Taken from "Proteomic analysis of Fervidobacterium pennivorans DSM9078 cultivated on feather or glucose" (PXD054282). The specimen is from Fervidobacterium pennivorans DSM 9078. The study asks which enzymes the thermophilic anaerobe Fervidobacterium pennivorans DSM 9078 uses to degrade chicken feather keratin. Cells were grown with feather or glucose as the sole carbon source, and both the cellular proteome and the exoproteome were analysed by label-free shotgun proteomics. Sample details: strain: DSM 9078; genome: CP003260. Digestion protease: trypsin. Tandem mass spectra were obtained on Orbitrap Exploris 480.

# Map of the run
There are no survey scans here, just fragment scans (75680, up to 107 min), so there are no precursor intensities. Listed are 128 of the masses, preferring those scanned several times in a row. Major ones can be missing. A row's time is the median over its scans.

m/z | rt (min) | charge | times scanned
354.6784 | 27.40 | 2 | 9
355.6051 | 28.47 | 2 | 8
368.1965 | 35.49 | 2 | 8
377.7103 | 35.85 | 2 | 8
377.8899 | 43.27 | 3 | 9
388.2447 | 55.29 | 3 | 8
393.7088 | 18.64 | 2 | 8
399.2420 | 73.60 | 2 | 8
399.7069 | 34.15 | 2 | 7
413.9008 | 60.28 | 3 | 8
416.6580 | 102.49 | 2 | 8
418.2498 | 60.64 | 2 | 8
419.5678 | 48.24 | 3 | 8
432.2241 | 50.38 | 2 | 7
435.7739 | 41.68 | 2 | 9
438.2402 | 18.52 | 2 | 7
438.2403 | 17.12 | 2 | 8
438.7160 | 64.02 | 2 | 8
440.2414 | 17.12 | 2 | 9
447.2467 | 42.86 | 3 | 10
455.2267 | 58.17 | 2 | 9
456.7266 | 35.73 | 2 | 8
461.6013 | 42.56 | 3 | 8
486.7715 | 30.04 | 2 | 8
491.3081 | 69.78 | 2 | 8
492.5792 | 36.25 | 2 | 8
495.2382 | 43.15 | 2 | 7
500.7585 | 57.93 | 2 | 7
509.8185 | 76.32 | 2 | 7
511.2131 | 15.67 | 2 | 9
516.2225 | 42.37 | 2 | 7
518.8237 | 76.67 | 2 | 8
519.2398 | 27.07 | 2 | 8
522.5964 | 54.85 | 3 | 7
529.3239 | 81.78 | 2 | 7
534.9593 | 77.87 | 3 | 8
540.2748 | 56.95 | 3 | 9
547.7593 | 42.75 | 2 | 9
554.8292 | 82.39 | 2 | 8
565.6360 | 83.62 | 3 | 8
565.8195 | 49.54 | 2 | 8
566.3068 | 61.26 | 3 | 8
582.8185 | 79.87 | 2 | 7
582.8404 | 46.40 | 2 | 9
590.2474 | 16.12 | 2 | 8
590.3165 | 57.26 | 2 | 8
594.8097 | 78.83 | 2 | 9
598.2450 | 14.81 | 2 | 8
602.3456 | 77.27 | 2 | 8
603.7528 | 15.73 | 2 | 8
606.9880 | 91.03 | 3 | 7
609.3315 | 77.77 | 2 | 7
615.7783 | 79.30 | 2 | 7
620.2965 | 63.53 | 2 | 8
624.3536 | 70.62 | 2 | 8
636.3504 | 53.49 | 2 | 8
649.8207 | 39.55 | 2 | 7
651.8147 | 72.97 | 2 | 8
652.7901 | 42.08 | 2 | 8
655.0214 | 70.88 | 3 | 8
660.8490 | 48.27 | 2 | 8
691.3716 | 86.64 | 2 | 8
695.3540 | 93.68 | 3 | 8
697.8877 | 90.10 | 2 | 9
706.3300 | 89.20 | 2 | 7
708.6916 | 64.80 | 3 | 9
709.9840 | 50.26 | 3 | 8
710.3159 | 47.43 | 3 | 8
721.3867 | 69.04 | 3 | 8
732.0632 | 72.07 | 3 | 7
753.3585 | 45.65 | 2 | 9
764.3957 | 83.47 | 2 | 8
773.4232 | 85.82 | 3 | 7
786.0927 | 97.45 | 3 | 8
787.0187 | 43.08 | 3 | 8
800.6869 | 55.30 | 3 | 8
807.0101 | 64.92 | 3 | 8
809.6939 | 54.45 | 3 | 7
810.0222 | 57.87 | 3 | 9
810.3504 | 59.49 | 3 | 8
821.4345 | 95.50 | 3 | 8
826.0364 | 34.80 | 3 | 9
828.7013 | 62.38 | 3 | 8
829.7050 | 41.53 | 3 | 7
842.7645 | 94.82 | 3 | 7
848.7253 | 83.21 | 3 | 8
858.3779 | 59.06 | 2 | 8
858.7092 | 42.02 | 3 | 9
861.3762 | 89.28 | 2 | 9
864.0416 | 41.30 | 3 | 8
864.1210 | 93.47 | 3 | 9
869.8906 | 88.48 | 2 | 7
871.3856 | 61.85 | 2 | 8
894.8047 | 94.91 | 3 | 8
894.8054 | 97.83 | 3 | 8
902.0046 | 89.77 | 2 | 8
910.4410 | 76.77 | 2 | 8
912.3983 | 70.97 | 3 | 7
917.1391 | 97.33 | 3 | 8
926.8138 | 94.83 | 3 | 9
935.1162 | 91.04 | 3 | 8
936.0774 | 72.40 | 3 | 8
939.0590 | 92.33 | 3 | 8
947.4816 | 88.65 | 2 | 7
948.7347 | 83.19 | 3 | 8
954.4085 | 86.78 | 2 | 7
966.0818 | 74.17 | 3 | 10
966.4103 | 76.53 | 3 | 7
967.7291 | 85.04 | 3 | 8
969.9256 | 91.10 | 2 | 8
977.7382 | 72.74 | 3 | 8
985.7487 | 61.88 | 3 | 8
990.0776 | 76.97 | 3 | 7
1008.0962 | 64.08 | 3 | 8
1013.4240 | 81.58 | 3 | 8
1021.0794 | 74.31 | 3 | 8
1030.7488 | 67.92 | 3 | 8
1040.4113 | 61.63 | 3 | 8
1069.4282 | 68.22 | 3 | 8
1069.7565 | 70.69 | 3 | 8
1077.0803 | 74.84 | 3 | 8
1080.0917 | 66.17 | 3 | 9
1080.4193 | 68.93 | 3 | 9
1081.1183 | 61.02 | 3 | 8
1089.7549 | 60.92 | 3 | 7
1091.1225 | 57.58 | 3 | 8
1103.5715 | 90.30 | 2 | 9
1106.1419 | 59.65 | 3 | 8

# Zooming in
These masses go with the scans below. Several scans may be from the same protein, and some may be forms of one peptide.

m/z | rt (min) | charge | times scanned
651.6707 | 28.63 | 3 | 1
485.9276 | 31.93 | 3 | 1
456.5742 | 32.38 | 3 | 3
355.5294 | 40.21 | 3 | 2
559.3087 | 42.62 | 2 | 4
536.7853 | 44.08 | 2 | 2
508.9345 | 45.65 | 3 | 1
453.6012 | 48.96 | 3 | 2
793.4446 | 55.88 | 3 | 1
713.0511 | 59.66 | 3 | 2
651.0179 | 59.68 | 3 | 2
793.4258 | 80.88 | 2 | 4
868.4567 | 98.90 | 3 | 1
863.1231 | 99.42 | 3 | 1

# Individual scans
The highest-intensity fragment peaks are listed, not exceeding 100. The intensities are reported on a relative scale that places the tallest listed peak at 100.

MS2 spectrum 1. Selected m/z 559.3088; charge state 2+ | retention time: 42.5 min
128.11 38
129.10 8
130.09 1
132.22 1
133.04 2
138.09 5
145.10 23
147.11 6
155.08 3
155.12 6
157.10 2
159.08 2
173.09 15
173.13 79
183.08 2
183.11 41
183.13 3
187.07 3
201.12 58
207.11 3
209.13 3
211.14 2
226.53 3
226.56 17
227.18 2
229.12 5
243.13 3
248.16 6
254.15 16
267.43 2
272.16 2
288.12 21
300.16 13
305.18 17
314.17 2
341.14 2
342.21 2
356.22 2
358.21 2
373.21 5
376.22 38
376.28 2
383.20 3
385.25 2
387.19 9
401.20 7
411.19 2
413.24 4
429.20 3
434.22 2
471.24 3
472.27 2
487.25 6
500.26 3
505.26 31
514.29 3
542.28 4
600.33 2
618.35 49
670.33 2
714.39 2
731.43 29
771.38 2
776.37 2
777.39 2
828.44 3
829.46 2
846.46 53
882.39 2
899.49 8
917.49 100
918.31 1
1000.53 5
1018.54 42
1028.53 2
Assignments: 147.11 is y1, 248.16 is y2, 305.18 is y3, 376.22 is y4, 505.26 is y5, 618.35 is y6, 731.43 is y7, 846.46 is y8, 917.49 is y9, 1018.54 is y10, 201.12 is b2, 272.16 is b3, 387.19 is b4, 129.10 is y1-H2O, 130.09 is y1-NH3, 358.21 is y4-H2O, 487.25 is y5-H2O, 600.33 is y6-H2O, 899.49 is y9-H2O, 1000.53 is y10-H2O, 183.11 is b2-H2O, 254.15 is b3-H2O, 173.13 is a2, 145.10 is internal TA-CO, 155.08 is internal TA-H2O, 159.08 is internal GT, 173.09 is internal TA, 187.07 is internal AD, 227.18 is internal II, 229.12 is internal DI, 243.13 is internal IE, 288.12 is internal TAD, 300.16 is internal ADI, 314.17 is internal IEA, 356.22 is internal IIE, 401.20 is internal TADI, 413.24 is internal ADII, 471.24 is internal DIIE
Best candidate: VTADIIEAGTK, secure, 99%

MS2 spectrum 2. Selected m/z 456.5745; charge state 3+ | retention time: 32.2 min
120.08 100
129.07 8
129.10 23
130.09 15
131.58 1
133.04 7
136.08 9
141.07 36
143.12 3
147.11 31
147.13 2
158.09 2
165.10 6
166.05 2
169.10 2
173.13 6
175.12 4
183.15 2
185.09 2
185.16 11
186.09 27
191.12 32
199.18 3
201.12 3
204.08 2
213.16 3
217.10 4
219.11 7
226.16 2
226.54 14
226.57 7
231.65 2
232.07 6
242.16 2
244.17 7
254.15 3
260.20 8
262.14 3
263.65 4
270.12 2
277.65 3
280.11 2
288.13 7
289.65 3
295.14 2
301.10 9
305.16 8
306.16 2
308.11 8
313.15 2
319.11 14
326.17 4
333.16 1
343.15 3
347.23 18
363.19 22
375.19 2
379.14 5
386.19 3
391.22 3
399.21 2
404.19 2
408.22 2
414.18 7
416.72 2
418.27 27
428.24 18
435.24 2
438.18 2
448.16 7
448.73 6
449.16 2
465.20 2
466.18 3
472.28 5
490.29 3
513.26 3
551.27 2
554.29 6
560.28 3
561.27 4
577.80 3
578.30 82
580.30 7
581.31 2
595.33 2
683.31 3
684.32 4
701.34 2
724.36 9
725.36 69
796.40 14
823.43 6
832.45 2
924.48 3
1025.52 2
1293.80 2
Assignments: 147.11 is y1, 262.14 is y2, 472.28 is y4, 554.29 is b4, 277.65 is b4(2+), 391.22 is b6(2+), 448.73 is b7(2+), 129.10 is y1-H2O, 130.09 is y1-NH3, 684.32 is y6-NH3, 399.21 is y7-NH3(2+), 490.29 is b4-CH4SO, 435.24 is prec-CH4SO(3+)
Best candidate: M[+15.9949]RIHINDPLDK, probable, 90%
Apparently also in the isolation window: GGAFC[+57.0215]ASIK (2+, m/z 455.73): 186.09 is b3, 260.20 is y2, 333.16 is b4, 347.23 is y3, 418.27 is y4, 578.30 is y5, 725.36 is y6, 796.40 is y7

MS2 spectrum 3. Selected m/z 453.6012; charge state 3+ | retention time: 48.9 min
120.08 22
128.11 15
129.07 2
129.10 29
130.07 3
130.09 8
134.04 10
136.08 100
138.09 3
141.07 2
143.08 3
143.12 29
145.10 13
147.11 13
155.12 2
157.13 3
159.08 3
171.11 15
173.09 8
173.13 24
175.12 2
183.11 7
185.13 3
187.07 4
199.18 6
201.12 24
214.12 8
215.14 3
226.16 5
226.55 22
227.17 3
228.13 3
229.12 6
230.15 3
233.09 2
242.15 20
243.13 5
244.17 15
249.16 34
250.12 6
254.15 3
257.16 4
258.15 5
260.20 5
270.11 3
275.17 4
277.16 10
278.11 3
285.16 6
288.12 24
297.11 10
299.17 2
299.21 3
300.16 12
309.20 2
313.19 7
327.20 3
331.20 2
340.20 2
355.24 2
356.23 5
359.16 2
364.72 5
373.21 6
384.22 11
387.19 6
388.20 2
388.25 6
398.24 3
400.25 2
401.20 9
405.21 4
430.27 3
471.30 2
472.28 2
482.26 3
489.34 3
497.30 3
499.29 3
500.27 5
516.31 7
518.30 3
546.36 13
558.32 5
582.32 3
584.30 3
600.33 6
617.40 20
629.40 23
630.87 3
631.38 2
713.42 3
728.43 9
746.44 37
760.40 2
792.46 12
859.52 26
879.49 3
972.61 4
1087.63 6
Relative to scan 1, the neutral mass is about 241.18 Da heavier. Shared peaks include scan 1's b2, b4 and y1. Moved by the same mass: that scan's y2 to 489.34 (y4 here), y3 to 546.36 (y5 here), y4 to 617.40 (y6 here), y5 to 746.44 (y7 here), y6 to 859.52 (y8 here).
Assignments: 147.11 is y1, 260.20 is y2, 489.34 is y4, 546.36 is y5, 617.40 is y6, 309.20 is y6(2+), 746.44 is y7, 859.52 is y8, 430.27 is y8(2+), 972.61 is y9, 1087.63 is y10, 201.12 is b2, 387.19 is b4, 500.27 is b5, 129.10 is y1-H2O, 130.09 is y1-NH3, 728.43 is y7-H2O, 364.72 is y7-H2O(2+), 183.11 is b2-H2O, 254.15 is b3-H2O, 482.26 is b5-H2O, 173.13 is a2, 244.17 is a3, 472.28 is a5, 270.11 is internal TAD-H2O, 288.12 is internal TAD, 300.16 is internal ADI, 359.16 is internal EAGT, 400.25 is internal GTKL, 401.20 is internal TADI
Best candidate: VTADIIEAGTKLK, secure, 99%
Apparently also in the isolation window: LYLQIQK (2+, m/z 453.28): 275.17 is y2, 277.16 is b2, 388.25 is y3, 516.31 is y4, 518.30 is b4, 629.40 is y5, 631.38 is b5, 792.46 is y6

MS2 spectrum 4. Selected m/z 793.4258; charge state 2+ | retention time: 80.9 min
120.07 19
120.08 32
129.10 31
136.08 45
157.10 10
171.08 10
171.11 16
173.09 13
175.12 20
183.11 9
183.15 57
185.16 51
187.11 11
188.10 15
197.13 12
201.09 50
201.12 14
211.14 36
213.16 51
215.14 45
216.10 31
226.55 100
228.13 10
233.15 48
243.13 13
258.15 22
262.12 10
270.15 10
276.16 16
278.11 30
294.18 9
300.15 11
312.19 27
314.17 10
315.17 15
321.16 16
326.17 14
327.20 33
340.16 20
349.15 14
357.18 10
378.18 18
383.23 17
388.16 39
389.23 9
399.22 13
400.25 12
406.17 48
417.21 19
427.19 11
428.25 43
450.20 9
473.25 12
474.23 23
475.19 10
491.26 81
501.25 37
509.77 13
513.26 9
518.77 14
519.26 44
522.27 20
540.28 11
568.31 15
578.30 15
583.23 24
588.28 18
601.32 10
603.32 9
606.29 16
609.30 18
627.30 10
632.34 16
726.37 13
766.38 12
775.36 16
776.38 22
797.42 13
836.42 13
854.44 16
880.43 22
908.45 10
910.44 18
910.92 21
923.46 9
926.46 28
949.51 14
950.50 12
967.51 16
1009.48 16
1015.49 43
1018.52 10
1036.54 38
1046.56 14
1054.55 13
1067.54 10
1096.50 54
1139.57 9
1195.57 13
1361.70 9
Assignments: 120.07 is y1, 233.15 is y2, 213.16 is b2, 327.20 is b3, 428.25 is b4, 854.44 is b9, 1054.55 is b11, 215.14 is y2-H2O, 601.32 is y6-H2O, 836.42 is b9-H2O, 949.51 is b10-H2O, 950.50 is b10-NH3, 1036.54 is b11-H2O, 185.16 is a2, 400.25 is a4
Best candidate: VINTPGANSISVAELT, secure, 99%

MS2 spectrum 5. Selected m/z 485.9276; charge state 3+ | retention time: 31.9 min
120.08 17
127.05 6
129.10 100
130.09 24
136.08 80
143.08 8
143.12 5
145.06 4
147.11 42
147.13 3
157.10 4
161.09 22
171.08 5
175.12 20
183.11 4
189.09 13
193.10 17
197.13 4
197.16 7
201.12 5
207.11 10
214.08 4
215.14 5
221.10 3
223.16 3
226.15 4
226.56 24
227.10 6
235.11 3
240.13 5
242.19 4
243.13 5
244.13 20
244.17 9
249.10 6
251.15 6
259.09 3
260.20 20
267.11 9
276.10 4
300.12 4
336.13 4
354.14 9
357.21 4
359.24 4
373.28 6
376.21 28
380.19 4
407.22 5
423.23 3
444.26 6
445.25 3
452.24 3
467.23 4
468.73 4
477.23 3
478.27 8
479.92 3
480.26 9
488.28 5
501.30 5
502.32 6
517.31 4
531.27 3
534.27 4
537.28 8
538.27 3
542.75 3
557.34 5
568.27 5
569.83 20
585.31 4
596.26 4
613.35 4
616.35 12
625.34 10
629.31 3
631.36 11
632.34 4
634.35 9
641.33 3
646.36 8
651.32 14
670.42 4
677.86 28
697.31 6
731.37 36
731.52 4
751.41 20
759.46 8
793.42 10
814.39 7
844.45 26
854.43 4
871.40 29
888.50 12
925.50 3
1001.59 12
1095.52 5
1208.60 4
Assignments: 147.11 is y1, 260.20 is y2, 373.28 is y3, 502.32 is y4, 631.36 is y5, 759.46 is y6, 888.50 is y7, 1001.59 is y8, 501.30 is y8(2+), 569.83 is y9(2+), 634.35 is y10(2+), 423.23 is y10(3+), 677.86 is y11(2+), 189.09 is b2, 568.27 is b5, 697.31 is b6, 129.10 is y1-H2O, 130.09 is y1-NH3, 242.19 is y2-H2O, 613.35 is y5-H2O, 625.34 is y10-H2O(2+), 171.08 is b2-H2O, 468.73 is b8-H2O(2+), 161.09 is a2, 479.92 is prec-H2O(3+), 336.13 is internal SEH-H2O, 354.14 is internal SEH
Best candidate: TSEHLEKEELLK, secure, 99%

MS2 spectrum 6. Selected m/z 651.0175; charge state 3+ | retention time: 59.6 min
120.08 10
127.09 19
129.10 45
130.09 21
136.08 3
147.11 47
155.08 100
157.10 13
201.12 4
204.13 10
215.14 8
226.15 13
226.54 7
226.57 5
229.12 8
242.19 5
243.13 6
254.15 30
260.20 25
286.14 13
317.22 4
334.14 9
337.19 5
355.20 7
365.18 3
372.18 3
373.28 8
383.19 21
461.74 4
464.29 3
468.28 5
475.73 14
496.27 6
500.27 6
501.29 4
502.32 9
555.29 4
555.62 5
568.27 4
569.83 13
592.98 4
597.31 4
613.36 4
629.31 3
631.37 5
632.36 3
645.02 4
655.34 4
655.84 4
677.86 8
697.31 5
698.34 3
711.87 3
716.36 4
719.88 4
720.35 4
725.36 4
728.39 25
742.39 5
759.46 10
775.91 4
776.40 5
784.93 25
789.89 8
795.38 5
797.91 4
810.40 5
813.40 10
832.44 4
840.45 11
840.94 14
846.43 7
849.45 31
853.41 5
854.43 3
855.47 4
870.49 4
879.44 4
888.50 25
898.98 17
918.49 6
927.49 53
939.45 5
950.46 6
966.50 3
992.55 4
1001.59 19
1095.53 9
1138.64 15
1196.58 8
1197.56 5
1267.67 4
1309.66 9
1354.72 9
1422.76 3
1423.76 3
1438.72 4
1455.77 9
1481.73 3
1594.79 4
Against scan 5, the neutral mass is about 495.27 Da heavier. Recurring here: that scan's y4, y5, y6, y7, y8, y8(2+), y9(2+) and y11(2+).
Assignments: 147.11 is y1, 260.20 is y2, 373.28 is y3, 502.32 is y4, 631.37 is y5, 759.46 is y6, 888.50 is y7, 1001.59 is y8, 501.29 is y8(2+), 1138.64 is y9, 569.83 is y9(2+), 1354.72 is y11, 677.86 is y11(2+), 1455.77 is y12, 728.39 is y12(2+), 784.93 is y13(2+), 849.45 is y14(2+), 898.98 is y15(2+), 927.49 is y16(2+), 155.08 is b2, 254.15 is b3, 383.19 is b4, 496.27 is b5, 813.40 is b8, 950.46 is b9, 475.73 is b9(2+), 725.36 is b13(2+), 789.89 is b14(2+), 846.43 is b15(2+), 129.10 is y1-H2O, 130.09 is y1-NH3, 242.19 is y2-H2O, 870.49 is y7-H2O, 719.88 is y12-NH3(2+), 840.45 is y14-H2O(2+), 840.94 is y14-NH3(2+), 918.49 is y16-H2O(2+), 365.18 is b4-H2O, 795.38 is b8-H2O, 716.36 is b13-H2O(2+), 127.09 is a2, 226.15 is a3, 355.20 is a4, 468.28 is a5, 645.02 is prec-H2O(3+), 157.10 is internal GV, 201.12 is internal VE-CO, 215.14 is internal LT, 229.12 is internal VE, 243.13 is internal EL, 286.14 is internal GVE, 372.18 is internal EEL, 500.27 is internal LEKE
Best candidate: PGVELTSEHLEKEELLK, secure, 99%

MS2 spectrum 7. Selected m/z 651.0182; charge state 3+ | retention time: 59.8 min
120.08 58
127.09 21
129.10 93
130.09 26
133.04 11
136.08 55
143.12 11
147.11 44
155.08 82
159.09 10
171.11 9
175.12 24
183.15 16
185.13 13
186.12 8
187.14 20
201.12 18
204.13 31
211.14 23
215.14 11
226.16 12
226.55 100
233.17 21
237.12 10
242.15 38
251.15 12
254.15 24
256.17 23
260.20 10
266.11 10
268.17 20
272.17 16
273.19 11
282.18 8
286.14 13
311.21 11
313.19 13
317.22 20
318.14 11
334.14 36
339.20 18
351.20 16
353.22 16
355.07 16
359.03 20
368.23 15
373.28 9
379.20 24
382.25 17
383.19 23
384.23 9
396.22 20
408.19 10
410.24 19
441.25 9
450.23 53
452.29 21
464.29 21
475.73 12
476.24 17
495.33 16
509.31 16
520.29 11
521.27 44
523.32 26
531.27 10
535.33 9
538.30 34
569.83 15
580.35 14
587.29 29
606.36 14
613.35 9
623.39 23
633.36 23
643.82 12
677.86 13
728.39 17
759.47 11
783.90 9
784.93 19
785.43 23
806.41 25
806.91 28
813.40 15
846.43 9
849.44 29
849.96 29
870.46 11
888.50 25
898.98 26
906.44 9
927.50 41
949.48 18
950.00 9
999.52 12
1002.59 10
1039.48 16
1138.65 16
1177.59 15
Same precursor as scan 6 and at about the same time. Recurring here: scan 6's y9, y9(2+), y11(2+), y12(2+), y13(2+), y14(2+), y15(2+) and y16(2+).
Assignments: 147.11 is y1, 260.20 is y2, 373.28 is y3, 187.14 is y3(2+), 759.47 is y6, 888.50 is y7, 1138.65 is y9, 569.83 is y9(2+), 677.86 is y11(2+), 728.39 is y12(2+), 784.93 is y13(2+), 849.44 is y14(2+), 898.98 is y15(2+), 927.50 is y16(2+), 155.08 is b2, 254.15 is b3, 383.19 is b4, 813.40 is b8, 475.73 is b9(2+), 846.43 is b15(2+), 129.10 is y1-H2O, 130.09 is y1-NH3, 613.35 is y5-H2O, 127.09 is a2, 226.16 is a3, 286.14 is internal GVE, 785.43 is y13(2+)+i
Best candidate: PGVELTSEHLEKEELLK, secure, 99%

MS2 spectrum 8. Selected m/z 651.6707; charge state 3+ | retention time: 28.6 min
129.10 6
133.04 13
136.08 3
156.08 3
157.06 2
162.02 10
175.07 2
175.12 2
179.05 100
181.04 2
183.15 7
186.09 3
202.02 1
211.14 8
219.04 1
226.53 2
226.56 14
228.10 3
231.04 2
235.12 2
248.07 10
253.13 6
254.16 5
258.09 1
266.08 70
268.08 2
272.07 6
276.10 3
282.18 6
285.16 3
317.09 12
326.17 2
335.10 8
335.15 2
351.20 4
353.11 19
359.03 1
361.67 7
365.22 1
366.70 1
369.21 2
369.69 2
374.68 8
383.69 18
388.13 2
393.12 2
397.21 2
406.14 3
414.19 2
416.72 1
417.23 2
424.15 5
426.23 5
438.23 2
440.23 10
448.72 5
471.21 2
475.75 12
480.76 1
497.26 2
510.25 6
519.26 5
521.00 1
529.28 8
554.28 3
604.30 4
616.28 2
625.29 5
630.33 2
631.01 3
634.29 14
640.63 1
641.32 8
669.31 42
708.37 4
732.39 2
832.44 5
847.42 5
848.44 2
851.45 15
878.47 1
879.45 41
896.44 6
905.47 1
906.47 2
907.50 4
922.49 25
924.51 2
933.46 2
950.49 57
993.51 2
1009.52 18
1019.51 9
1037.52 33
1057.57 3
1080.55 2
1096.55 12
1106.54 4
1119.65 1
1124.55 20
Against scan 2, this peptide measures about 585.29 Da heavier. Recurring here: scan 2's b4 and b7(2+). Moved by the same mass: that scan's y1 to 732.39 (y6 here), y2 to 847.42 (y7 here), y4 to 1057.57 (y9 here).
Assignments: 175.12 is y1, 604.30 is y5, 732.39 is y6, 366.70 is y6(2+), 847.42 is y7, 480.76 is y8(2+), 1057.57 is y9, 529.28 is y9(2+), 417.23 is b3, 554.28 is b4, 896.44 is b7, 448.72 is b7(2+), 993.51 is b8, 832.44 is b7-CH4SO, 630.33 is prec-CH4SO(3+)
Best candidate: M[+15.9949]RIHINDPLDKQATER, probable, 90%

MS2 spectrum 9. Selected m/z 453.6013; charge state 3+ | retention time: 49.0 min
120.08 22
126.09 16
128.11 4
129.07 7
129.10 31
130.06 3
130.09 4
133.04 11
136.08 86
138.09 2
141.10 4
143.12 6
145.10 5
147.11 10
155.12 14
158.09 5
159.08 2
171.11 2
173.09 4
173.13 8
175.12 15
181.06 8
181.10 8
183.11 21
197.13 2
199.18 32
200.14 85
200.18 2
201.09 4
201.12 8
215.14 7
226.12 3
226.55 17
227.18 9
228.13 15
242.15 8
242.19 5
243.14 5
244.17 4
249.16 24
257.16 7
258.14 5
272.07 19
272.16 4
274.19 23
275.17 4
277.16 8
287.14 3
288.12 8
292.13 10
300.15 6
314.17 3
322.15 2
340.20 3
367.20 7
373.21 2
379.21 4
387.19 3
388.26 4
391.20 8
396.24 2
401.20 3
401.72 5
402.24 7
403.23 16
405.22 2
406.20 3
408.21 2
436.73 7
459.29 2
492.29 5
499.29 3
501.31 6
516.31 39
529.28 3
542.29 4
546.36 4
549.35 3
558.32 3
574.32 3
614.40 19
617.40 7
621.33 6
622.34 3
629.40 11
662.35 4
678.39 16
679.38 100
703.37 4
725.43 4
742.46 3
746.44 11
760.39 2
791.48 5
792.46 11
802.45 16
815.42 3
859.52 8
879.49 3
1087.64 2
Same precursor as scan 3 and at about the same time. The peaks in common include scan 3's b2, b4, y1, y5, y6, y7, y8 and y10.
Assignments: 147.11 is y1, 546.36 is y5, 617.40 is y6, 746.44 is y7, 859.52 is y8, 1087.64 is y10, 201.12 is b2, 272.16 is b3, 387.19 is b4, 129.10 is y1-H2O, 130.09 is y1-NH3, 242.19 is y2-H2O, 183.11 is b2-H2O, 173.13 is a2, 244.17 is a3
Best candidate: VTADIIEAGTKLK, probable, 90%
Apparently also in the isolation window: LYLQIQK (2+, m/z 453.28): 275.17 is y2, 277.16 is b2, 388.26 is y3, 516.31 is y4, 629.40 is y5, 792.46 is y6

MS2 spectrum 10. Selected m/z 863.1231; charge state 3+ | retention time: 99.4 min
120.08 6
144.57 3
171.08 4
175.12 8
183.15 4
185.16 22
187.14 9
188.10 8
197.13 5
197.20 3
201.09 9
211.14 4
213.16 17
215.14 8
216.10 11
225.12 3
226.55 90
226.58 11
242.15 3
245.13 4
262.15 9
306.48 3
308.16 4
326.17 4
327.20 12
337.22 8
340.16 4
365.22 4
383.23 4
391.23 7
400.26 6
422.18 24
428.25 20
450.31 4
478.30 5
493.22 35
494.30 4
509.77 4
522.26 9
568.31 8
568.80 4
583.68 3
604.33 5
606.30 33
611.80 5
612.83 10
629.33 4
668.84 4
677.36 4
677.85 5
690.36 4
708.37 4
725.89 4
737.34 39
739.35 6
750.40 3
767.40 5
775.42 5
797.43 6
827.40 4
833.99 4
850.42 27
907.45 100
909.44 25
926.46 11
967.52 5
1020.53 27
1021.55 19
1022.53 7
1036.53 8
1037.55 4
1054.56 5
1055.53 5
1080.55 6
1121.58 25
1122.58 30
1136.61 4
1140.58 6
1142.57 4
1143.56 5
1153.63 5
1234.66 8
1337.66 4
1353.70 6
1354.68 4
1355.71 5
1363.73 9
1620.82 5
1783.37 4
Relative to scan 4, this peptide measures about 1001.51 Da heavier. Recurring here: that scan's b2, b3, b4 and b11. Shifted by that mass: scan 4's y1 to 1121.58 (y10 here), y2 to 1234.66 (y11 here).
Assignments: 175.12 is y1, 262.15 is y2, 422.18 is y3, 493.22 is y4, 606.30 is y5, 737.34 is y6, 850.42 is y7, 907.45 is y8, 1020.53 is y9, 1121.58 is y10, 1234.66 is y11, 1620.82 is y15, 1080.55 is y21(2+), 213.16 is b2, 327.20 is b3, 428.25 is b4, 767.40 is b8, 967.52 is b10, 1054.56 is b11, 1153.63 is b12, 1353.70 is b14, 245.13 is y2-NH3, 1122.58 is y22-NH3(2+), 1036.53 is b11-H2O, 185.16 is a2, 400.26 is a4, 187.14 is internal LT-CO, 188.10 is internal NT-CO, 197.13 is internal LT-H2O, 201.09 is internal AE, 215.14 is internal LT, 216.10 is internal NT, 340.16 is internal PGAN
Best candidate: VINTPGANSISVAELTIGLMIAC[+57.0215]SR, secure, 99%

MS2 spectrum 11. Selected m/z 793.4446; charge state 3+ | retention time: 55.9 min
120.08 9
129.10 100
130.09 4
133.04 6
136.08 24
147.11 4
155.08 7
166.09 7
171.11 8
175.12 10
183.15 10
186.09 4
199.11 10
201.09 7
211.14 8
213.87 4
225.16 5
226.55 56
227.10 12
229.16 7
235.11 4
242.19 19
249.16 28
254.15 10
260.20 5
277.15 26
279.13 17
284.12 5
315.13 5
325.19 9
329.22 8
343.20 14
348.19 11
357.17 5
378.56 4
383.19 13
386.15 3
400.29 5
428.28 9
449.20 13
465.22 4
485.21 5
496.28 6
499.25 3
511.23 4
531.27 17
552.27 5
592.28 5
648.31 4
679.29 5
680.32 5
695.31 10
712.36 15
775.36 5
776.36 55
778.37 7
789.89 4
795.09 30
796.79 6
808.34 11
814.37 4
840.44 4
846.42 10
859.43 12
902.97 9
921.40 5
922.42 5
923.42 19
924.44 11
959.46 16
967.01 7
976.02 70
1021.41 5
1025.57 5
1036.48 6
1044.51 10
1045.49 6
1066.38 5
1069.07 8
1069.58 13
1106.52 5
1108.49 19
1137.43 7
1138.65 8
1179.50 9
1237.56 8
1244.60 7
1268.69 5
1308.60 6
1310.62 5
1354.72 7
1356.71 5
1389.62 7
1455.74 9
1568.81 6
Against scan 7, the neutral mass is about 427.28 Da heavier. The peaks in common include scan 7's y1, y2 and y9.
Assignments: 147.11 is y1, 260.20 is y2, 1138.65 is y9, 1354.72 is y11, 1455.74 is y12, 976.02 is y17(2+), 1025.57 is y18(2+), 1069.07 is y19(2+), 242.19 is b2, 329.22 is b3, 428.28 is b4, 129.10 is y1-H2O, 130.09 is y1-NH3, 840.44 is y14-H2O(2+), 967.01 is y17-H2O(2+), 225.16 is b2-NH3, 400.29 is a4, 1069.58 is y19(2+)+i
Best candidate: LKSVPGVELTSEHLEKEELLK, probable, 90%

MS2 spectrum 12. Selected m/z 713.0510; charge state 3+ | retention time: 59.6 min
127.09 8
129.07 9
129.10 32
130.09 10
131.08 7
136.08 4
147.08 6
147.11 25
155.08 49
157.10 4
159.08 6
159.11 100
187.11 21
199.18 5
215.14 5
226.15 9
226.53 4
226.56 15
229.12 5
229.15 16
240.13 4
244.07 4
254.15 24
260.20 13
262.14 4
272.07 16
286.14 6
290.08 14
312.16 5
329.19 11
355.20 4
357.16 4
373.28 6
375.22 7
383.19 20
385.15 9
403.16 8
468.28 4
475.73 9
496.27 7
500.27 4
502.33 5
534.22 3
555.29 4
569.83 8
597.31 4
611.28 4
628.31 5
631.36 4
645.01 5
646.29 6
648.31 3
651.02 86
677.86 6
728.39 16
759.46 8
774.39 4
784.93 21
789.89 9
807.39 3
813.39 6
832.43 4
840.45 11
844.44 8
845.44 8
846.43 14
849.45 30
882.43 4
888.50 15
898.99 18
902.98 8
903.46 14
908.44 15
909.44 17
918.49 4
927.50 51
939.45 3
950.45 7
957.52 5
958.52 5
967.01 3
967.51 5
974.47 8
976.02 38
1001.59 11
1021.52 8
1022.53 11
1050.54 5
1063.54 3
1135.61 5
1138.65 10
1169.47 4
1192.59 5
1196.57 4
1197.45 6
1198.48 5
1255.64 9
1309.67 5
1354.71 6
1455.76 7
Relative to scan 7, this peptide measures about 186.10 Da heavier. Shared peaks include scan 7's y9, y9(2+), y11(2+), y12(2+), y13(2+), y14(2+), y15(2+) and y16(2+).
Assignments: 147.11 is y1, 260.20 is y2, 373.28 is y3, 502.33 is y4, 631.36 is y5, 759.46 is y6, 888.50 is y7, 1001.59 is y8, 1138.65 is y9, 569.83 is y9(2+), 1354.71 is y11, 677.86 is y11(2+), 1455.76 is y12, 728.39 is y12(2+), 784.93 is y13(2+), 849.45 is y14(2+), 898.99 is y15(2+), 927.50 is y16(2+), 976.02 is y17(2+), 651.02 is y17(3+), 187.11 is b2, 129.10 is y1-H2O, 130.09 is y1-NH3, 840.45 is y14-H2O(2+), 918.49 is y16-H2O(2+), 967.01 is y17-H2O(2+), 967.51 is y17-NH3(2+), 159.11 is a2, 254.15 is internal VPG, 286.14 is internal GVE, 383.19 is internal PGVE, 496.27 is internal PGVEL, 500.27 is internal LEKE
Best candidate: SVPGVELTSEHLEKEELLK, secure, 99%
Apparently also in the isolation window: EC[+57.0215]LITDM[+15.9949]AVLDK (2+, m/z 712.34): 262.14 is y2, 290.08 is b2, 375.22 is y3, 403.16 is b3, 807.39 is y7, 908.44 is y8, 1021.52 is y9

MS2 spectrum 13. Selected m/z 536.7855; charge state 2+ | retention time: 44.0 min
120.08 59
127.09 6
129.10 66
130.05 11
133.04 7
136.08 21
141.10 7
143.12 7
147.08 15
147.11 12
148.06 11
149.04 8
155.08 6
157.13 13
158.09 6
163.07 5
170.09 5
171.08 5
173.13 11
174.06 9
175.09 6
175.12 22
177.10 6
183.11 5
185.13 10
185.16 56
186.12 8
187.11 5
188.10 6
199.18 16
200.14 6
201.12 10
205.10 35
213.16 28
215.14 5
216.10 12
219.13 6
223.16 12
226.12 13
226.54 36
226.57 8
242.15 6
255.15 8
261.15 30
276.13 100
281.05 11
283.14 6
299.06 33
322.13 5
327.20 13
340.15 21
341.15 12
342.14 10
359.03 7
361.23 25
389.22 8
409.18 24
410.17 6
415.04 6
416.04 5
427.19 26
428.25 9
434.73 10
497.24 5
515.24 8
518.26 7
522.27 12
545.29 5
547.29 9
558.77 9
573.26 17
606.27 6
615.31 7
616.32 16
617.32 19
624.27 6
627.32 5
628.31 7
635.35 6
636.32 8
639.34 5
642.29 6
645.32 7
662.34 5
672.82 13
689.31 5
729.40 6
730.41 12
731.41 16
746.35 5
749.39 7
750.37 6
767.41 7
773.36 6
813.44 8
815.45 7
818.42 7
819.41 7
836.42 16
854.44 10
Compared with scan 4, this peptide measures about 513.28 Da lighter. The peaks in common include that scan's b2, b3, b4 and b9.
Assignments: 219.13 is y2, 645.32 is y7, 213.16 is b2, 327.20 is b3, 428.25 is b4, 767.41 is b8, 854.44 is b9, 201.12 is y2-H2O, 627.32 is y7-H2O, 635.35 is b7-H2O, 749.39 is b8-H2O, 750.37 is b8-NH3, 836.42 is b9-H2O, 185.16 is a2
Best candidate: VINTPGANSIS, uncertain, 60%

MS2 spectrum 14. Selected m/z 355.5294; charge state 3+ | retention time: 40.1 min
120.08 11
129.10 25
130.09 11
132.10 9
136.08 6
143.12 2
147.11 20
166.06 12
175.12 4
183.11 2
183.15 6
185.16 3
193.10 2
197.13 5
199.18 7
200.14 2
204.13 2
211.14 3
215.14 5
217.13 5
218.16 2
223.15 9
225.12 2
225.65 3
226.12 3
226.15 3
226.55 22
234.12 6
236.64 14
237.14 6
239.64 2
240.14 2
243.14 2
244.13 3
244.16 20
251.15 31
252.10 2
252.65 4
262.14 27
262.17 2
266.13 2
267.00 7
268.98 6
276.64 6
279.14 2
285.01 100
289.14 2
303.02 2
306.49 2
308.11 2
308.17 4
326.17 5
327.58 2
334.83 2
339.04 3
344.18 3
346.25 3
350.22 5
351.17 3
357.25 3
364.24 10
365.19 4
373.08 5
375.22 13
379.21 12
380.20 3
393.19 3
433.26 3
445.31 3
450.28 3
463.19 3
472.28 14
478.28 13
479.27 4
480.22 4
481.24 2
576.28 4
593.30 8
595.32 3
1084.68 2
Compared with scan 2, this peptide measures about 303.14 Da lighter. Recurring here: scan 2's y1, y2 and y4. Moved by the same mass, divided by the ion's charge: scan 2's b4 to 251.15 (b2 here), b6(2+) to 239.64 (b4(2+) here).
Assignments: 147.11 is y1, 262.14 is y2, 375.22 is y3, 472.28 is y4, 236.64 is y4(2+), 251.15 is b2, 364.24 is b3, 478.28 is b4, 239.64 is b4(2+), 593.30 is b5, 129.10 is y1-H2O, 130.09 is y1-NH3, 244.13 is y2-H2O, 576.28 is b5-NH3, 223.15 is a2, 450.28 is a4, 326.17 is internal DPL, 365.19 is internal HIN, 480.22 is internal HIND
Best candidate: IHINDPLDK, secure, 99%

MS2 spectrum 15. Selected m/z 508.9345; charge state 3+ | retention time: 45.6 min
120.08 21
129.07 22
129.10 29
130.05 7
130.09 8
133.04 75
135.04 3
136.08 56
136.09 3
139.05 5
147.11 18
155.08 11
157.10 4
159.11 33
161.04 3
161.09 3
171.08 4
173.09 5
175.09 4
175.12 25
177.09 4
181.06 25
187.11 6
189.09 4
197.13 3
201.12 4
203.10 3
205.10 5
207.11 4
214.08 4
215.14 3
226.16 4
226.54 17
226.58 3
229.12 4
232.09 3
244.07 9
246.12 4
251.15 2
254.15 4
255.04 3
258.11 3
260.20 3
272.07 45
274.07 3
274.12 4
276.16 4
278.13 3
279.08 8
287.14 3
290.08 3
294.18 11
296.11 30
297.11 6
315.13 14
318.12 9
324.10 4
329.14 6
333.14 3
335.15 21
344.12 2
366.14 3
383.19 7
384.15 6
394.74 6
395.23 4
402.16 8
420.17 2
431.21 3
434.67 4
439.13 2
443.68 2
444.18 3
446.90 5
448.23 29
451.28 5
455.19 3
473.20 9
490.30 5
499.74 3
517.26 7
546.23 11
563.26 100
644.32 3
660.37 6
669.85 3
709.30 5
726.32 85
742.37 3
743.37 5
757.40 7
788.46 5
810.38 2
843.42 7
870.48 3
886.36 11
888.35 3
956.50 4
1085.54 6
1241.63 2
Against scan 12, the neutral mass is about 612.35 Da lighter. Recurring here: scan 12's b2 and y1. Moved by the same mass, divided by the ion's charge: scan 12's y11 to 742.37 (y6 here), y12 to 843.42 (y7 here), y17(2+) to 669.85 (y12(2+) here), y17(3+) to 446.90 (y12(3+) here).
Assignments: 147.11 is y1, 742.37 is y6, 843.42 is y7, 956.50 is y8, 1085.54 is y9, 1241.63 is y11, 669.85 is y12(2+), 446.90 is y12(3+), 187.11 is b2, 129.10 is y1-H2O, 130.09 is y1-NH3, 159.11 is a2
Best candidate: SVPGVELTSEHLEK, probable, 90%

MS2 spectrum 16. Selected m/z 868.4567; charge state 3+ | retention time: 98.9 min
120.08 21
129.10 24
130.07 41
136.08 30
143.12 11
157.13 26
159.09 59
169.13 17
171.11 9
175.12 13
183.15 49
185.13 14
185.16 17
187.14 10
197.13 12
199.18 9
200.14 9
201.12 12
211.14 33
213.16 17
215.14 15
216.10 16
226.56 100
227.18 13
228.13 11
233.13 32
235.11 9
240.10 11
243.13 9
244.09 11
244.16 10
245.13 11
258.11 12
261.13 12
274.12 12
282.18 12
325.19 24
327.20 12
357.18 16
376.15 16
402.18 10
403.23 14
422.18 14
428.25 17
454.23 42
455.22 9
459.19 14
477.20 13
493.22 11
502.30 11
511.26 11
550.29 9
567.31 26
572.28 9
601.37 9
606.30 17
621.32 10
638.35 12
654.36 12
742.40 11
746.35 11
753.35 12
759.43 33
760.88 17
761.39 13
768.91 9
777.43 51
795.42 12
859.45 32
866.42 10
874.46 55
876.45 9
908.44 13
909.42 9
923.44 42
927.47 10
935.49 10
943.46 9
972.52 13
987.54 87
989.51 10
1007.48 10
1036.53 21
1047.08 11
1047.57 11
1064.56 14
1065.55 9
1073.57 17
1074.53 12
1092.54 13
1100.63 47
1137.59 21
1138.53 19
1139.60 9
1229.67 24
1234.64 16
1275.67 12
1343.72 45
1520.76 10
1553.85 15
Against scan 10, this peptide measures about 16.00 Da heavier. Shared peaks include scan 10's b2, b3, b4, y1, y3, y4 and y5. Shifted by that mass: scan 10's y6 to 753.35, y7 to 866.42, y8 to 923.44, y9 to 1036.53, y10 to 1137.59.
Assignments: 175.12 is y1, 422.18 is y3, 493.22 is y4, 606.30 is y5, 753.35 is y6, 866.42 is y7, 923.44 is y8, 1036.53 is y9, 1137.59 is y10, 213.16 is b2, 327.20 is b3, 428.25 is b4, 245.13 is y2-NH3, 859.45 is y8-CH4SO, 185.16 is a2
Best candidate: VINTPGANSISVAELTIGLM[+15.9949]IAC[+57.0215]SR, probable, 90%

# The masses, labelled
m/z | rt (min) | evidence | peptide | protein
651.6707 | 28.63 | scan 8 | M[+15.9949]RIHINDPLDKQATER | Phosphoglycerate dehydrogenase-like oxidoreductase (H9UAD9)
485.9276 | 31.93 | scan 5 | TSEHLEKEELLK | Phosphoglycerate dehydrogenase-like oxidoreductase (H9UAD9)
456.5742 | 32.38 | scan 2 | M[+15.9949]RIHINDPLDK | Phosphoglycerate dehydrogenase-like oxidoreductase (H9UAD9)
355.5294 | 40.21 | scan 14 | IHINDPLDK | Phosphoglycerate dehydrogenase-like oxidoreductase (H9UAD9)
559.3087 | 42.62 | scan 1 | VTADIIEAGTK | Phosphoglycerate dehydrogenase-like oxidoreductase (H9UAD9)
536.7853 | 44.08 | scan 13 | VINTPGANSIS (uncertain) | Phosphoglycerate dehydrogenase-like oxidoreductase (H9UAD9), if the peptide is right
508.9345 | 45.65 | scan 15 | SVPGVELTSEHLEK | Phosphoglycerate dehydrogenase-like oxidoreductase (H9UAD9)
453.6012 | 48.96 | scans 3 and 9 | VTADIIEAGTKLK | Phosphoglycerate dehydrogenase-like oxidoreductase (H9UAD9)
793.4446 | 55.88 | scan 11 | LKSVPGVELTSEHLEKEELLK | Phosphoglycerate dehydrogenase-like oxidoreductase (H9UAD9)
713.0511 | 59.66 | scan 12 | SVPGVELTSEHLEKEELLK | Phosphoglycerate dehydrogenase-like oxidoreductase (H9UAD9)
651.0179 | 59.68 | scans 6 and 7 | PGVELTSEHLEKEELLK | Phosphoglycerate dehydrogenase-like oxidoreductase (H9UAD9)
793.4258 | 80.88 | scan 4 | VINTPGANSISVAELT | Phosphoglycerate dehydrogenase-like oxidoreductase (H9UAD9)
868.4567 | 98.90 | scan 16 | VINTPGANSISVAELTIGLM[+15.9949]IAC[+57.0215]SR | Phosphoglycerate dehydrogenase-like oxidoreductase (H9UAD9)
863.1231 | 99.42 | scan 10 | VINTPGANSISVAELTIGLMIAC[+57.0215]SR | Phosphoglycerate dehydrogenase-like oxidoreductase (H9UAD9)

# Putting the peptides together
- Scans 1, 2, 3, 4, 5, 6, 7, 8, 9, 10, 11, 12, 14, 15 and 16: 12 peptides of Phosphoglycerate dehydrogenase-like oxidoreductase (Ferpe_0341, H9UAD9). These scans cover residues 1-37, 53-65 and 89-113 of its 302 residues. Scan 13 may belong here too.